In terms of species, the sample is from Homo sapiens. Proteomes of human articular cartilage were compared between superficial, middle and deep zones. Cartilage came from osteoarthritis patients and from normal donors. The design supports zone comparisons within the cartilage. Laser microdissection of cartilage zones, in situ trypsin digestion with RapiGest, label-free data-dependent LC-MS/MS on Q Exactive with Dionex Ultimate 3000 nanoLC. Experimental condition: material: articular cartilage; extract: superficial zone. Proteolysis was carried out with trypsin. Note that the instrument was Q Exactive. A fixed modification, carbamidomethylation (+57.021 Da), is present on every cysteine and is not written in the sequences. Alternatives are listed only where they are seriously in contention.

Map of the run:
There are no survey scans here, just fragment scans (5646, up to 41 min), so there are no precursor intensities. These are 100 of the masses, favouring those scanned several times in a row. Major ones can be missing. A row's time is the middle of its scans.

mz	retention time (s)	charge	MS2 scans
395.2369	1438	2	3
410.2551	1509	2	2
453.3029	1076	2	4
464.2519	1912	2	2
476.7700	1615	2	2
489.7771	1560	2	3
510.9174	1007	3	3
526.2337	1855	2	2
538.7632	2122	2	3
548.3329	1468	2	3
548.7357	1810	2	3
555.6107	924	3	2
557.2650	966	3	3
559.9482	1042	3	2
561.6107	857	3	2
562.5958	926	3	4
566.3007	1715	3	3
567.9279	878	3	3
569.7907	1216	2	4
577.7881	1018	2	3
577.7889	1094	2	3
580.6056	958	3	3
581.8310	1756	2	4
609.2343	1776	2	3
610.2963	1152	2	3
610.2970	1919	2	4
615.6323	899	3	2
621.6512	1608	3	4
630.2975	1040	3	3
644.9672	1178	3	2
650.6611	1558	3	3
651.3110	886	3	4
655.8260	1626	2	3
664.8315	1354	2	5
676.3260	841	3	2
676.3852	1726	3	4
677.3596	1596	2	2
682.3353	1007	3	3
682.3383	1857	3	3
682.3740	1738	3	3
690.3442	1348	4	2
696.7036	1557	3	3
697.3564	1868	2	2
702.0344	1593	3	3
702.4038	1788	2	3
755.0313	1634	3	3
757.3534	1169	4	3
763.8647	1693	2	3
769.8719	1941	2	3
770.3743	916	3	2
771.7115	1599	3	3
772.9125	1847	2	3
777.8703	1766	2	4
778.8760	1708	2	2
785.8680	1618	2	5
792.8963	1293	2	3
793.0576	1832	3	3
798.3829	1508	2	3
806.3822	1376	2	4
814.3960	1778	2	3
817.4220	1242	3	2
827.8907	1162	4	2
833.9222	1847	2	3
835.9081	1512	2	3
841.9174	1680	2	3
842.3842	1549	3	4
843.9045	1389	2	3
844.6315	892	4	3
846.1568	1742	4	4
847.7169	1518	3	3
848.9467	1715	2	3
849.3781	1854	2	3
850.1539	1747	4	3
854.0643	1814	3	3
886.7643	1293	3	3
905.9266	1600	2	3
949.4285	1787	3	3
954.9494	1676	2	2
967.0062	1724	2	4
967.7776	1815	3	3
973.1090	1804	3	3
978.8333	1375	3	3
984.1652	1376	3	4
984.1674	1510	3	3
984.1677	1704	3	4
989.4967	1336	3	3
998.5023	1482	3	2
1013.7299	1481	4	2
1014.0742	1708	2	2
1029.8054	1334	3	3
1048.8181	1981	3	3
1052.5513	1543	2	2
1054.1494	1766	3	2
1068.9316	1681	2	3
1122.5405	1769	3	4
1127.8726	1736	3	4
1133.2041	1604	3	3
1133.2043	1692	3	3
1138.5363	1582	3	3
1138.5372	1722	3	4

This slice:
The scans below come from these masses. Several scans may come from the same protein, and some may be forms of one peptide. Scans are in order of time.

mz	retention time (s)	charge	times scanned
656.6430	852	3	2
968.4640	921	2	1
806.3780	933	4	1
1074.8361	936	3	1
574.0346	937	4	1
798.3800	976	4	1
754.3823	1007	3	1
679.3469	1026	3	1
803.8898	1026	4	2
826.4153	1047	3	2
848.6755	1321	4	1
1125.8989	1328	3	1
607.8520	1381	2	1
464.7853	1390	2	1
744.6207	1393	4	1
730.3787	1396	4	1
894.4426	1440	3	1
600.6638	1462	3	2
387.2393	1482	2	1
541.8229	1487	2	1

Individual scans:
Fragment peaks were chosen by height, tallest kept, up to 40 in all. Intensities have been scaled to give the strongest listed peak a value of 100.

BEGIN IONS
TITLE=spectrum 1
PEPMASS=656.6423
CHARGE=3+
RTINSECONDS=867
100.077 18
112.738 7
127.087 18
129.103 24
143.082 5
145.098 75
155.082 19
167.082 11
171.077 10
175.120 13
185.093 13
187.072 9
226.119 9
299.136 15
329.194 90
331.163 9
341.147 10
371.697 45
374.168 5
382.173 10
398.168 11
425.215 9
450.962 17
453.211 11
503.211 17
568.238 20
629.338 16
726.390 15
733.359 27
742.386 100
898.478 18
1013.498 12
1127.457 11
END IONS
Proposed sequence: none found

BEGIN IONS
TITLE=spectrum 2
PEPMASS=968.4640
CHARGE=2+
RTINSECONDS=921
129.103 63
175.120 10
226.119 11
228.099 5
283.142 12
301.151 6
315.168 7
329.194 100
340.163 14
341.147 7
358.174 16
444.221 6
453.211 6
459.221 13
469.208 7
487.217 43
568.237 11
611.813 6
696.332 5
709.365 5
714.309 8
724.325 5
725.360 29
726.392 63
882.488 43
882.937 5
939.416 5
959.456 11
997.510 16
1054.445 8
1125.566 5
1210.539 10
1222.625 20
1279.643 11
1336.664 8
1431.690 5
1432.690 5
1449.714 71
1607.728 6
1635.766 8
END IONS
Proposed sequence: GDKGEP(ox)GGPGADGVPGKDGPR
Confidence: 0.90
Fragment matches:
y1 175.12
internal-PGA 226.12
internal-P(ox)GG 228.10
b3-H2O 283.14
b3 301.15
internal-KGE 315.17
y3 329.19
b4-H2O 340.16
b4-NH3 341.15
b4 358.17
y4 444.22
internal-P(ox)GGPGA 453.21
a5 459.22
b5-H2O 469.21
b5 487.22
y13++ 611.81
y7-NH3 709.37
b8 714.31
y16++ 725.36
y7 726.39
y9 882.49
b11 939.42
precursor-H2O++ 959.46
y10 997.51
b12 1054.45
y12 1125.57
b14 1210.54
y13 1222.63
y14 1279.64
y15 1336.66
y16-H2O 1431.69
y16-NH3 1432.69
y16 1449.71
b18 1607.73
y18 1635.77

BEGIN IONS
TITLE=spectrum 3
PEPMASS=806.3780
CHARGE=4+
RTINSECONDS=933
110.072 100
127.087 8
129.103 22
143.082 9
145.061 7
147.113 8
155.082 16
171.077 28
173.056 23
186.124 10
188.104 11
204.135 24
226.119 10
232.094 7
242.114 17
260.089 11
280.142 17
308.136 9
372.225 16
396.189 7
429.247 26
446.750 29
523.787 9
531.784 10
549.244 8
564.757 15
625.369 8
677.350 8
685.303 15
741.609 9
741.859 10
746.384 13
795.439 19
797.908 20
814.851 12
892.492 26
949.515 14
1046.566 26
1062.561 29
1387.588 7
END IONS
Proposed sequence: DGSP(ox)GGKGDRGENGSP(ox)GAP(ox)GAP(ox)GHPGPP(ox)GPVGPAGK
Confidence: 0.20
Alternative assignments: DGSP(ox)GGKGDRGENGSP(ox)GAP(ox)GAPGHP(ox)GPP(ox)GPVGPAGK, probability 0.15
Fragment matches (top candidate):
immonium H 110.07
internal-PG-CO 127.09
y1-H2O 129.10
internal-P(ox)G-CO 143.08
a2 145.06
y1 147.11
internal-PG 155.08
internal-P(ox)G 171.08
b2 173.06
y2-H2O 186.12
y2 204.14
internal-GPA 226.12
a3 232.09
internal-P(ox)GA 242.11
b3 260.09
internal-P(ox)GH 308.14
y4 372.23
y5 429.25
y10++ 446.75
y12++ 523.79
internal-P(ox)GAP(ox)GH 549.24
y7 625.37
y15++ 677.35
y33++++ 741.61
y33++++ isotope 741.86
y9 795.44
y18++ 797.91
b18++ 814.85
y10 892.49
y11 949.52
y12 1046.57
b15 1387.59

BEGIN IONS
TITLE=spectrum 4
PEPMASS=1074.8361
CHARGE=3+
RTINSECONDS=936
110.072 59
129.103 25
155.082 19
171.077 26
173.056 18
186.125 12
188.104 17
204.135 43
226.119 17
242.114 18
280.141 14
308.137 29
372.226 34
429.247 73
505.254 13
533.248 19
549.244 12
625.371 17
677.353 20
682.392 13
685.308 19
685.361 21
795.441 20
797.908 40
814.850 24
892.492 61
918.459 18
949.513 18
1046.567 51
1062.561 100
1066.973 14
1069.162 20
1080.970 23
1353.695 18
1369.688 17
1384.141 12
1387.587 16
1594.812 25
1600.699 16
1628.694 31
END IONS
Proposed sequence: DGSP(ox)GGKGDRGENGSP(ox)GAP(ox)GAPGHP(ox)GPP(ox)GPVGPAGK
Confidence: 0.25
Fragment matches:
immonium H 110.07
y1-H2O 129.10
internal-PG 155.08
internal-P(ox)G 171.08
b2 173.06
y2-H2O 186.13
y2 204.14
internal-GAP 226.12
internal-P(ox)GA 242.11
internal-GHP(ox) 308.14
y4 372.23
y5 429.25
internal-P(ox)GAPGH 533.25
y7 625.37
y15++ 677.35
y8 682.39
y9 795.44
y18++ 797.91
b18++ 814.85
y10 892.49
y21++ 918.46
y11 949.51
y12 1062.56
precursor-NH3+++ 1069.16
b24++ 1080.97
y15 1353.70
b15 1387.59
y18 1594.81
a18 1600.70
b18 1628.69

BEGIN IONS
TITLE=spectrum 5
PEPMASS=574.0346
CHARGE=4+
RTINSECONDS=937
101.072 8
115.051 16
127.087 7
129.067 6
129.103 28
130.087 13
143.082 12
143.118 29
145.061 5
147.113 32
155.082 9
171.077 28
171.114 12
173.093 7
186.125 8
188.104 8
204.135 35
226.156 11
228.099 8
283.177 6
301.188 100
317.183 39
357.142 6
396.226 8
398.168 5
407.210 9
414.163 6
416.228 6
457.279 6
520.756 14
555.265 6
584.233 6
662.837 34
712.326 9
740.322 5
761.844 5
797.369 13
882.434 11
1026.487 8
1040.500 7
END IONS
Proposed sequence: GGLGSP(ox)GPKGDKGEP(ox)GGP(ox)GADGVPGK
Confidence: 0.30
Fragment matches:
internal-GA-CO 101.07
b2 115.05
internal-GP-CO 127.09
internal-GA 129.07
y1-H2O 129.10
y1-NH3 130.09
internal-P(ox)G-CO 143.08
internal-GL-CO 143.12
internal-GS 145.06
y1 147.11
internal-GP 155.08
internal-P(ox)G 171.08
internal-GL 171.11
y2-H2O 186.13
y2 204.14
internal-PK 226.16
internal-P(ox)GG 228.10
y3-H2O 283.18
y3 301.19
internal-GEP(ox)G 357.14
internal-P(ox)GPK 396.23
internal-P(ox)GGP(ox)G 398.17
y9++ 407.21
internal-P(ox)GADG 414.16
y5 457.28
y12++ 520.76
y12 1040.50

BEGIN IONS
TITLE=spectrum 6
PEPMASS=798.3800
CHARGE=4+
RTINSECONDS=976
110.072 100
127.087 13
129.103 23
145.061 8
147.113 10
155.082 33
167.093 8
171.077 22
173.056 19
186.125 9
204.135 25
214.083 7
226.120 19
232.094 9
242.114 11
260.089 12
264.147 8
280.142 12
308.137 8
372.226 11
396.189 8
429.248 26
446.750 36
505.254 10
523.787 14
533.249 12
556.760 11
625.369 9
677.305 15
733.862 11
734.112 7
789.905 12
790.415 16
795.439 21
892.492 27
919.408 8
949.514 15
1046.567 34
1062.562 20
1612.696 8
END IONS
Proposed sequence: DGSPGGKGDRGENGSP(ox)GAPGAP(ox)GHPGPP(ox)GPVGPAGK
Confidence: 0.15
Alternative assignments: DGSP(ox)GGKGDRGENGSPGAPGAP(ox)GHPGPP(ox)GPVGPAGK, probability 0.15
Fragment matches (top candidate):
immonium H 110.07
internal-PG-CO 127.09
y1-H2O 129.10
a2 145.06
y1 147.11
internal-PG 155.08
internal-P(ox)G 171.08
b2 173.06
y2-H2O 186.13
y2 204.14
internal-GAP 226.12
a3 232.09
internal-GSP 242.11
b3 260.09
internal-P(ox)GH 308.14
y4 372.23
internal-P(ox)GAPG 396.19
y5 429.25
y10++ 446.75
y12++ 523.79
internal-PGAP(ox)GH 533.25
y7 625.37
y18++ 789.91
y9 795.44
y10 892.49
b21++ 919.41
y11 949.51
y12 1046.57
b18 1612.70

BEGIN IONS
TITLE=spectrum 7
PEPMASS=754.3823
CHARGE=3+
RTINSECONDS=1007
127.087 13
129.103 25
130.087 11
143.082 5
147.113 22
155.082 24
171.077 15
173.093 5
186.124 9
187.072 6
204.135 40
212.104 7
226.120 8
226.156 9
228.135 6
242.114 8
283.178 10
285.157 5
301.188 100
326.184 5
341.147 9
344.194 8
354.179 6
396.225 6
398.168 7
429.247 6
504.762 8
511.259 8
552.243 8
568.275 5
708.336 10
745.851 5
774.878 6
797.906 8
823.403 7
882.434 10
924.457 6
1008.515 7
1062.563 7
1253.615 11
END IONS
Proposed sequence: GGLGSP(ox)GPKGDKGEPGGPGADGVPGK
Confidence: 0.35
Fragment matches:
internal-GP-CO 127.09
y1-H2O 129.10
y1-NH3 130.09
internal-P(ox)G-CO 143.08
y1 147.11
internal-GP 155.08
internal-P(ox)G 171.08
y2-H2O 186.12
internal-GE 187.07
y2 204.14
internal-PGG 212.10
internal-PGA 226.12
internal-PK 226.16
b3 228.14
y3-H2O 283.18
b4 285.16
y3 301.19
internal-GEPG 341.15
b5-H2O 354.18
internal-P(ox)GPK 396.23
internal-PGADG 398.17
internal-KGDK 429.25
y12++ 504.76
internal-P(ox)GPKGD 568.28
y12 1008.52
b14 1253.62

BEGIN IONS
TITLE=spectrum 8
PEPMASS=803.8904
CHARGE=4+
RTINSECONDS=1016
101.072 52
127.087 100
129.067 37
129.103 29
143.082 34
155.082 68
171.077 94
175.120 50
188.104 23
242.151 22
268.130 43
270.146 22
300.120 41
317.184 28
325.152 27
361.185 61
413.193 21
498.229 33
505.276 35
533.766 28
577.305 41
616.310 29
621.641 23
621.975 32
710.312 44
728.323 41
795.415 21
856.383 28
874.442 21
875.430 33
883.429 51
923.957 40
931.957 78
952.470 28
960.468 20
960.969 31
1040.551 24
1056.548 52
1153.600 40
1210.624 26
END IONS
Proposed sequence: not identified

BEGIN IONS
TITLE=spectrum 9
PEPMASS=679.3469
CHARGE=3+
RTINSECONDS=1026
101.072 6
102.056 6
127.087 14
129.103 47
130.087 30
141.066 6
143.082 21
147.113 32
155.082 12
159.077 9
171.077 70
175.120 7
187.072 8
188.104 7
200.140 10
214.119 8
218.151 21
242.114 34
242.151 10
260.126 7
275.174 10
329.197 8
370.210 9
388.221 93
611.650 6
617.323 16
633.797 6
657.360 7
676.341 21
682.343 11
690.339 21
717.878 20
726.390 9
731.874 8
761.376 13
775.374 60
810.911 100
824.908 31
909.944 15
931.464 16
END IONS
Proposed sequence: GEP(ox)GPRGERGEAGIP(ox)GVP(ox)GAK
Confidence: 0.35
Fragment matches:
immonium E 102.06
internal-GP-CO 127.09
y1-H2O 129.10
y1-NH3 130.09
internal-P(ox)G-CO 143.08
y1 147.11
internal-GP 155.08
a2 159.08
internal-P(ox)G 171.08
b2 187.07
y2-H2O 200.14
y2 218.15
internal-P(ox)GA 242.11
internal-AGI 242.15
y3 275.17
y4-H2O 370.21
y4 388.22
y19+++ 617.32
b13++ 633.80
y7 657.36
b14++ 690.34
b16++ 775.37
b17++ 824.91
b19++ 909.94

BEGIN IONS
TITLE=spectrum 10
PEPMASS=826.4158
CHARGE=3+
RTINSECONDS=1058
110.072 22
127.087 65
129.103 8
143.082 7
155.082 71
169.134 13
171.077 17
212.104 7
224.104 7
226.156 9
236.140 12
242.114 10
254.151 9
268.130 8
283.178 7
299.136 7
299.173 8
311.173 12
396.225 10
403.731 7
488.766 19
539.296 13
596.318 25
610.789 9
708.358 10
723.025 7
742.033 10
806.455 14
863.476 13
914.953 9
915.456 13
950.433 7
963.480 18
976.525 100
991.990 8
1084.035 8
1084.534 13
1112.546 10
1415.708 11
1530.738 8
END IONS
Proposed sequence: GPVGPSGPP(ox)GKDGTSGHP(ox)GPIGPP(ox)GPR
Confidence: 0.65
Fragment matches:
immonium H 110.07
a2 127.09
internal-P(ox)G-CO 143.08
b2 155.08
internal-P(ox)G 171.08
internal-GPS-H2O 224.10
a3 226.16
b3-H2O 236.14
internal-GPS 242.11
b3 254.15
internal-GPP(ox) 268.13
a4 283.18
internal-GPSG 299.14
internal-P(ox)GK 299.17
b4 311.17
internal-PP(ox)GK 396.23
y8++ 403.73
y10++ 488.77
y5 539.30
y6 596.32
y15++ 708.36
y24+++ 742.03
y8 806.46
y9 863.48
y19++ 914.95
y19++ isotope 915.46
y20++ 963.48
y10 976.53
y21++ 991.99
y23++ 1084.04
y23++ isotope 1084.53
y24++ 1112.55
y15 1415.71
y16 1530.74

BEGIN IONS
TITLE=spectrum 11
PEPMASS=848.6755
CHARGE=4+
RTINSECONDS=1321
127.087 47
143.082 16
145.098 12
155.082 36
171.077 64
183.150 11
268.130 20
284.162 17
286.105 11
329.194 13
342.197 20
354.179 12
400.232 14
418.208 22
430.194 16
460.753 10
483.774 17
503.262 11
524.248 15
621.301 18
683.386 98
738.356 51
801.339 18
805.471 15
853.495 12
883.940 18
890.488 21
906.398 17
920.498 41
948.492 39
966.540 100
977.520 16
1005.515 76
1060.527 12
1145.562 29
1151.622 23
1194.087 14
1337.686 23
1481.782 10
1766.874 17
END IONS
Proposed sequence: no peptide assigned

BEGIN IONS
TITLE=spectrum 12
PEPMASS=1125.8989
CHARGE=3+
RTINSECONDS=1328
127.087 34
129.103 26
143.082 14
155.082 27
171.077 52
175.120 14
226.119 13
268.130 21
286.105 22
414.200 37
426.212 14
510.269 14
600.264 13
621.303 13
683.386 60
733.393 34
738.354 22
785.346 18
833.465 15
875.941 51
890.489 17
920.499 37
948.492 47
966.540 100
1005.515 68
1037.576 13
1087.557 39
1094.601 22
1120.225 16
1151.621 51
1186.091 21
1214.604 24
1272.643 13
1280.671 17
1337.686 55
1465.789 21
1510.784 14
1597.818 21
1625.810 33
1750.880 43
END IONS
Proposed sequence: DGPRGPTGPIGPP(ox)GPAGQP(ox)GDKGEGGAP(ox)GLP(ox)GIAGPR
Confidence: 0.35
Fragment matches:
internal-GP-CO 127.09
internal-P(ox)G-CO 143.08
internal-GP 155.08
internal-P(ox)G 171.08
y1 175.12
internal-GPA 226.12
internal-GPP(ox) 268.13
internal-P(ox)GD 286.11
internal-P(ox)GDK 414.20
b4 426.21
internal-P(ox)GDKGE 600.26
y7 683.39
y16++ 733.39
b8 738.35
y19++ 875.94
a10 920.50
b10 948.49
y10 966.54
b11 1005.52
y11 1037.58
y36+++ 1087.56
y12 1094.60
precursor-NH3+++ 1120.23
y13 1151.62
y26++ 1186.09
y27++ 1214.60
b14 1272.64
y14 1280.67
y15 1337.69
y16 1465.79
a18 1597.82
b18 1625.81
y19 1750.88

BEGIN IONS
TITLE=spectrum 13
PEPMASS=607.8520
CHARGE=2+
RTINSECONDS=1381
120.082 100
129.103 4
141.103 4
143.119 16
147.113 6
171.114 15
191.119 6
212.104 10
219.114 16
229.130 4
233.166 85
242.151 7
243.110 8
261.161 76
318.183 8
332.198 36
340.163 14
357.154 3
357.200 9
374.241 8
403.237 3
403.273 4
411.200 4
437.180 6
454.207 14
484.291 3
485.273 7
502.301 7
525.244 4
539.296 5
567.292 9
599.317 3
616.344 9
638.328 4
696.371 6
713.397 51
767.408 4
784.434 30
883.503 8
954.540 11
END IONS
Proposed sequence: LFAVAPNQNLK
Confidence: 0.99
Fragment matches:
immonium F 120.08
y1-H2O 129.10
internal-AV-CO 143.12
y1 147.11
internal-AV 171.11
internal-FA-CO 191.12
internal-PN 212.10
internal-FA 219.11
a2 233.17
internal-AVA 242.15
internal-NQ 243.11
b2 261.16
internal-FAV 318.18
b3 332.20
internal-PNQ 340.16
internal-NQN 357.15
y6++ 357.20
y3 374.24
internal-APNQ 411.20
internal-PNQN 454.21
b5-H2O 484.29
y4-NH3 485.27
b5 502.30
internal-PNQNL 567.29
y5-NH3 599.32
y5 616.34
b7-NH3 696.37
b7 713.40
y7-NH3 767.41
y7 784.43
y8 883.50
y9 954.54

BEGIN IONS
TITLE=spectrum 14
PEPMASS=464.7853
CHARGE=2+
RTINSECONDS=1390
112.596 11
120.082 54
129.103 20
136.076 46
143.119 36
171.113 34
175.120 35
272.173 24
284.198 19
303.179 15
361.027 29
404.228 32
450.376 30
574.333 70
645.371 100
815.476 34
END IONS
Proposed sequence: LGIAGITGAR
Confidence: 0.99
Fragment matches:
a2 143.12
b2 171.11
y1 175.12
b3 284.20
y3 303.18
y4 404.23
y6 574.33
y7 645.37
y9 815.48

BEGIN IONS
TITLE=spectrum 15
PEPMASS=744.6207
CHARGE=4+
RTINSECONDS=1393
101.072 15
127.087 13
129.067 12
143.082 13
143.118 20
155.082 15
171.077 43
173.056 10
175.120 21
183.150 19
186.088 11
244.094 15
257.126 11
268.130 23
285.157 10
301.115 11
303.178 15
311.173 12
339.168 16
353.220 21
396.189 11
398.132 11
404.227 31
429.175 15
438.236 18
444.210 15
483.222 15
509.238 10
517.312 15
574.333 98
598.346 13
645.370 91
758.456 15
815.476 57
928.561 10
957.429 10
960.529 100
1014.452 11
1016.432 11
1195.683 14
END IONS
Proposed sequence: GDAGQP(ox)GEKGSP(ox)GAQGP(ox)P(ox)GAP(ox)GPLGIAGITGAR
Confidence: 0.30
Fragment matches:
immonium Q 101.07
internal-GP-CO 127.09
internal-AG 129.07
internal-P(ox)G-CO 143.08
internal-GP 155.08
internal-P(ox)G 171.08
b2 173.06
y1 175.12
internal-GQ 186.09
b3 244.09
internal-AGQ 257.13
internal-P(ox)GP 268.13
b4 301.12
y3 303.18
internal-AP(ox)GP 339.17
y4 404.23
b5 429.18
internal-P(ox)GPLG 438.24
internal-P(ox)GAP(ox)GP 509.24
y5 517.31
y6 574.33
y13++ 598.35
y7 645.37
y8 758.46
y9 815.48
y10 928.56
y13 1195.68

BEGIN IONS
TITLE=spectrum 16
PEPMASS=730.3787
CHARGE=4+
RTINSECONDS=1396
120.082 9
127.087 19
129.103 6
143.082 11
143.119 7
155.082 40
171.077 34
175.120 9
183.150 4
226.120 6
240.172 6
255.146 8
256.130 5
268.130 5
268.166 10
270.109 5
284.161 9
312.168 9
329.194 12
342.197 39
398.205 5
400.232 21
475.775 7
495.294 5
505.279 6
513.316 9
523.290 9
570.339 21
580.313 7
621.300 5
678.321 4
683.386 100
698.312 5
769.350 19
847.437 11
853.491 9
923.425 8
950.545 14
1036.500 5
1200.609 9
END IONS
Proposed sequence: GPTGPIGPP(ox)GPAGQPGDKGEGGAPGLP(ox)GIAGPR
Confidence: 0.35
Fragment matches:
a2 127.09
internal-P(ox)G-CO 143.08
b2 155.08
internal-P(ox)G 171.08
y1 175.12
internal-QP 226.12
y2-NH3 255.15
b3 256.13
internal-GPP(ox) 268.13
internal-GPI 268.17
internal-PGD 270.11
internal-GLP(ox) 284.16
y3-NH3 312.17
y3 329.19
y7++ 342.20
internal-PGDK 398.21
y4 400.23
y10++ 475.78
a6 495.29
b6-H2O 505.28
y5 513.32
b6 523.29
y6 570.34
b7 580.31
y7 683.39
b10 847.44
y9 853.49
y10 950.55
b14 1200.61

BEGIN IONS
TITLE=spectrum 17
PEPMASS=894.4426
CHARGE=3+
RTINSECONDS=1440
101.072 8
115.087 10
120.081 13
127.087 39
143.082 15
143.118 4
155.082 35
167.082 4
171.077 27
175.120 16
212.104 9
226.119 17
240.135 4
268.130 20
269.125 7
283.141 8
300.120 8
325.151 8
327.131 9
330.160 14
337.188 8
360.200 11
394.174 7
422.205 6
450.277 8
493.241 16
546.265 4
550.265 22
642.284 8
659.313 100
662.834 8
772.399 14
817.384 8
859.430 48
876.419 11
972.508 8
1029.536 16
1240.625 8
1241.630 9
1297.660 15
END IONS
Proposed sequence: GDIGPP(ox)GPQGPP(ox)GPQGPNGLSIP(ox)GEQGR
Confidence: 0.20
Alternative assignments: GDIGPPGPQGP(ox)P(ox)GPQGPNGLSIP(ox)GEQGR, probability 0.05; GDIGPPGPQGPP(ox)GP(ox)QGPNGLSIP(ox)GEQGR, probability 0.05
Fragment matches (top candidate):
immonium Q 101.07
internal-GP-CO 127.09
internal-P(ox)G-CO 143.08
internal-GP 155.08
internal-P(ox)G 171.08
y1 175.12
internal-PN 212.10
internal-PQ 226.12
b3-H2O 268.13
internal-GPN 269.13
internal-GPQ 283.14
internal-P(ox)GE 300.12
b4-H2O 325.15
y6++ 330.16
y3 360.20
b5-H2O 422.21
internal-PP(ox)GPQ 493.24
y5 546.27
internal-PP(ox)GPQG 550.27
y6-NH3 642.28
y6 659.31
y7 772.40
b9-H2O 817.38
y8 859.43
y9 972.51
y10 1029.54
y12 1240.63
y12 isotope 1241.63
y13 1297.66

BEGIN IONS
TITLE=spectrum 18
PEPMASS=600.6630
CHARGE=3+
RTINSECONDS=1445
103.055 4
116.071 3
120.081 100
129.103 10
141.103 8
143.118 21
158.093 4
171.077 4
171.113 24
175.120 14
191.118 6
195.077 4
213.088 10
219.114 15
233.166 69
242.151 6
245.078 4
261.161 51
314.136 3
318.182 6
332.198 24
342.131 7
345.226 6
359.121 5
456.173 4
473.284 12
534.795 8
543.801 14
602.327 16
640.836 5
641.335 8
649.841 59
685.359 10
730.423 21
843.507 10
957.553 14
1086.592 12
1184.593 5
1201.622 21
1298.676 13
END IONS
Compared with scan 13, this peptide measures about 585.28 Da heavier. The peaks in common include that scan's b2 and b3. Shifted by that mass, divided by the ion's charge: scan 13's y5 to 1201.62 (y10 here), y6++ to 649.84 (y11++ here).
Proposed sequence: LFAVAPN(deam)Q(deam)NLKEQGLR
Confidence: 0.90
Alternative assignments: LFAVAPN(deam)QN(deam)LKEQGLR, probability 0.10
Fragment matches (top candidate):
immonium F 120.08
internal-AV-CO 143.12
y1-NH3 158.09
internal-AV 171.11
y1 175.12
internal-FA-CO 191.12
internal-PN(deam) 213.09
internal-FA 219.11
a2 233.17
internal-AVA 242.15
internal-N(deam)Q(deam) 245.08
b2 261.16
internal-FAV 318.18
b3 332.20
internal-PN(deam)Q(deam) 342.13
y3 345.23
internal-N(deam)Q(deam)N 359.12
internal-PN(deam)Q(deam)N 456.17
y4 473.28
y9-H2O++ 534.80
y9++ 543.80
y5 602.33
y11-H2O++ 640.84
y11-H2O++ isotope 641.34
y11++ 649.84
y12++ 685.36
y6 730.42
y7 843.51
y8 957.55
y9 1086.59
y10-NH3 1184.59
y10 1201.62
y11 1298.68

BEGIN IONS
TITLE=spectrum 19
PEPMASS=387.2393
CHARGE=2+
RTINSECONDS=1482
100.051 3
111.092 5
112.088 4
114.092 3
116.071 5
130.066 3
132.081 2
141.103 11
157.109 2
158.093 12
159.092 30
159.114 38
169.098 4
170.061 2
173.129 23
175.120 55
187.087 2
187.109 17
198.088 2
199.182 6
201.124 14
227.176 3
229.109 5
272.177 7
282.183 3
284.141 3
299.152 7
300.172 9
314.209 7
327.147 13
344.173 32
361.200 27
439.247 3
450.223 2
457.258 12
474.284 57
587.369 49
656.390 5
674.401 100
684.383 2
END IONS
Proposed sequence: VSLKGNR
Confidence: 0.90
Fragment matches:
immonium R-NH3 112.09
y1-H2O 157.11
y1-NH3 158.09
a2 159.11
b2-H2O 169.10
internal-SL-CO 173.13
y1 175.12
b2 187.11
internal-SL 201.12
b3-H2O 282.18
internal-KGN 300.17
y4-NH3 457.26
y4 474.28
y5 587.37
y6-H2O 656.39
y6 674.40

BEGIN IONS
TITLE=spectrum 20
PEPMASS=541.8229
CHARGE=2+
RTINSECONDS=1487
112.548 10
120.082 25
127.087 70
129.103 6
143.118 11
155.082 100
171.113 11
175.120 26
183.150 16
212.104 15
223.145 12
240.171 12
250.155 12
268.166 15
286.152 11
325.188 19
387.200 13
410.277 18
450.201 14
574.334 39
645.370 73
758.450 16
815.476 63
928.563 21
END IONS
Against scan 14, this peptide measures about 154.08 Da heavier. Shared peaks include that scan's y1, y6, y7 and y9. Moved by the same mass: that scan's b2 to 325.19 (b4 here).
Proposed sequence: GPLGIAGITGAR
Confidence: 0.99
Fragment matches:
a2 127.09
internal-LG-CO 143.12
b2 155.08
internal-LG 171.11
y1 175.12
a3 240.17
b3-H2O 250.16
b3 268.17
y3-NH3 286.15
b4 325.19
y4-NH3 387.20
y6 574.33
y7 645.37
y8 758.45
y9 815.48
y10 928.56

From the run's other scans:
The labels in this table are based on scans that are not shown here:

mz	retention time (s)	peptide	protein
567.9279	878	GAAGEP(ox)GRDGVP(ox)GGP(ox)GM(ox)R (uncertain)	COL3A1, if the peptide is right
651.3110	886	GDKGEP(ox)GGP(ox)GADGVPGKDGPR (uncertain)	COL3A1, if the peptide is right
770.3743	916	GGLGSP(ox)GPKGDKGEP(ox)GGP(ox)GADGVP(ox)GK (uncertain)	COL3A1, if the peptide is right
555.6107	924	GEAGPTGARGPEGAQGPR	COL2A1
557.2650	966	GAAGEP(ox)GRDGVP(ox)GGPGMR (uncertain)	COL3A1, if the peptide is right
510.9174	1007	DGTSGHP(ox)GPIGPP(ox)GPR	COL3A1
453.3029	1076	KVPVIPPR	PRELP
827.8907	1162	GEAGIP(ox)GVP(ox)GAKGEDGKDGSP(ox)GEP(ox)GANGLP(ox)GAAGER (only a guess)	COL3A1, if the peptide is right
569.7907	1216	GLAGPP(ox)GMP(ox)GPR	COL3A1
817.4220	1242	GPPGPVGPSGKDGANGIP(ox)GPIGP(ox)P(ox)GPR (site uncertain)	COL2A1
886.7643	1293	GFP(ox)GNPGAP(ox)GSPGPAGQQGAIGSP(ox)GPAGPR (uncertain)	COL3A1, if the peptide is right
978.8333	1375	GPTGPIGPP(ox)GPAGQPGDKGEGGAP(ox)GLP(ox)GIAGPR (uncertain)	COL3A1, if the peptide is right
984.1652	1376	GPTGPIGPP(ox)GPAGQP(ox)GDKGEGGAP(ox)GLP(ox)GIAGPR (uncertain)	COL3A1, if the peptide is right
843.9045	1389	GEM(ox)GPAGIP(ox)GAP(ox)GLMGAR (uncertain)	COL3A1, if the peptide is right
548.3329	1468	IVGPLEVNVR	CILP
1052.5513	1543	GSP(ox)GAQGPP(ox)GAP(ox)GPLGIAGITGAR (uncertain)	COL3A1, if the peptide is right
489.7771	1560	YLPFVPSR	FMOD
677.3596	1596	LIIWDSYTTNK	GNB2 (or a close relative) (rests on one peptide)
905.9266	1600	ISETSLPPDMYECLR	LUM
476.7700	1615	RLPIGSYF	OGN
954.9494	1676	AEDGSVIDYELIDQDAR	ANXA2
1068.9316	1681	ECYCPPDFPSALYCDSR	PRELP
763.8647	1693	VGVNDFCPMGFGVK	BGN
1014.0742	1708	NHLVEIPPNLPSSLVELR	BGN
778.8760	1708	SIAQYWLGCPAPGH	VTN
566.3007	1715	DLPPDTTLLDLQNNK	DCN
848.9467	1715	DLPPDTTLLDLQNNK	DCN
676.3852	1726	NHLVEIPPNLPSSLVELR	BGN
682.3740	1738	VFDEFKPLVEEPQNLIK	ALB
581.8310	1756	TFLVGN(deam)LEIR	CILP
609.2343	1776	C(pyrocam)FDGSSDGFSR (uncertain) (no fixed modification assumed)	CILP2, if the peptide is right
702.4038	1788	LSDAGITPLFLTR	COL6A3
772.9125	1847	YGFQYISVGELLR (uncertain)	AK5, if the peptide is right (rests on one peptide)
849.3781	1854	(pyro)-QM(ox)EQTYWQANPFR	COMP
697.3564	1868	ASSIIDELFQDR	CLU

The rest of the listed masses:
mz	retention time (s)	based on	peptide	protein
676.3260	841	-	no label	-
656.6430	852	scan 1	no label	-
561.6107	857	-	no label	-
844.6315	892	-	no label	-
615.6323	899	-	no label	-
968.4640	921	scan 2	GDKGEP(ox)GGPGADGVPGKDGPR	COL3A1
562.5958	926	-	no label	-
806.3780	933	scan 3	DGSP(ox)GGKGDRGENGSP(ox)GAP(ox)GAP(ox)GHPGPP(ox)GPVGPAGK (only a guess)	COL3A1, if the peptide is right
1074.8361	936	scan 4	DGSP(ox)GGKGDRGENGSP(ox)GAP(ox)GAPGHP(ox)GPP(ox)GPVGPAGK (only a guess)	COL3A1, if the peptide is right
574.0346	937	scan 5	GGLGSP(ox)GPKGDKGEP(ox)GGP(ox)GADGVPGK (only a guess)	COL3A1, if the peptide is right
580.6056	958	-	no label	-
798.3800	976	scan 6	DGSPGGKGDRGENGSP(ox)GAPGAP(ox)GHPGPP(ox)GPVGPAGK (only a guess)	COL3A1, if the peptide is right
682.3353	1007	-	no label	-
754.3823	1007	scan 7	GGLGSP(ox)GPKGDKGEPGGPGADGVPGK (only a guess)	COL3A1, if the peptide is right
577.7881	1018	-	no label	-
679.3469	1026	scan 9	GEP(ox)GPRGERGEAGIP(ox)GVP(ox)GAK (only a guess)	COL3A1, if the peptide is right
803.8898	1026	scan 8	no label	-
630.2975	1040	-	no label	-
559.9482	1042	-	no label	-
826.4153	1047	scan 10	GPVGPSGPP(ox)GKDGTSGHP(ox)GPIGPP(ox)GPR (uncertain)	COL3A1, if the peptide is right
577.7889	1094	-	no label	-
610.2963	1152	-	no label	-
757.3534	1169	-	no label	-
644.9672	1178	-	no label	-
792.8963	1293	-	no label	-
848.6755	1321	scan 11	no label	-
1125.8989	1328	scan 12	DGPRGPTGPIGPP(ox)GPAGQP(ox)GDKGEGGAP(ox)GLP(ox)GIAGPR (only a guess)	COL3A1, if the peptide is right
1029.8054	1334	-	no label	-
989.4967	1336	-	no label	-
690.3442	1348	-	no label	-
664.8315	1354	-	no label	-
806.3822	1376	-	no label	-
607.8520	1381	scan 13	LFAVAPNQNLK	COL6A2
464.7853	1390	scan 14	LGIAGITGAR	COL3A1
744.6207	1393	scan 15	GDAGQP(ox)GEKGSP(ox)GAQGP(ox)P(ox)GAP(ox)GPLGIAGITGAR (only a guess)	COL3A1, if the peptide is right
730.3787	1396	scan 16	GPTGPIGPP(ox)GPAGQPGDKGEGGAPGLP(ox)GIAGPR (only a guess)	COL3A1, if the peptide is right
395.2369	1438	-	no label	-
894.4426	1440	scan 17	GDIGPP(ox)GPQGPP(ox)GPQGPNGLSIP(ox)GEQGR (only a guess)	COL12A1, if the peptide is right
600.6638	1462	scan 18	LFAVAPN(deam)Q(deam)NLKEQGLR (site uncertain)	COL6A2
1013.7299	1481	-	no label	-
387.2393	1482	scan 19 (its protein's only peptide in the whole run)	VSLKGNR	BCLAF1 (rests on one peptide)
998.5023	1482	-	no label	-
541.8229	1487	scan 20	GPLGIAGITGAR	COL3A1
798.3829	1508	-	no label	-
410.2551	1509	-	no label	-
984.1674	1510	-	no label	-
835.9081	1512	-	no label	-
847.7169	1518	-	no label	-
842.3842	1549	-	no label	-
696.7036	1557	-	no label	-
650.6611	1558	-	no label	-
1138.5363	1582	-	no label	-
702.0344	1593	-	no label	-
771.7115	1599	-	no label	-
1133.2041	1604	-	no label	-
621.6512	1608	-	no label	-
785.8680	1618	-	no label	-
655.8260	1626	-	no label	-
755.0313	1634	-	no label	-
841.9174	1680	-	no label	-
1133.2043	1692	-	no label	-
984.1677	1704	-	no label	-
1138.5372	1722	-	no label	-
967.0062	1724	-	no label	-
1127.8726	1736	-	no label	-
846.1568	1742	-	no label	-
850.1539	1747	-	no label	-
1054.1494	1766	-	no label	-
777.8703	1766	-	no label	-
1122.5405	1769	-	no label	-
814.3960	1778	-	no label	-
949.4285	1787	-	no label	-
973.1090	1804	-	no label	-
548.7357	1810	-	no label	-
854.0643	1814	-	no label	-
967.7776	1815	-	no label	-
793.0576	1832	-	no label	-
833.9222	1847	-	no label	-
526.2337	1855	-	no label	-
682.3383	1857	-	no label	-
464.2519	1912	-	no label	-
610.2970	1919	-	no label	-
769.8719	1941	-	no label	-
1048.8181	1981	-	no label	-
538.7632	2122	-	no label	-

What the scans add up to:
- Scans 2, 14 and 20: 3 peptides of Collagen alpha-1(III) chain (COL3A1, P02461). These scans cover residues 741-761 and 945-956 of its 1466 residues. Scans 3, 4, 5, 6, 7, 9, 10, 12, 15 and 16 may belong here too.
- Scans 13 and 18: 2 peptides of Collagen alpha-2(VI) chain (COL6A2, P12110). These scans cover residues 187-202 of its 1019 residues.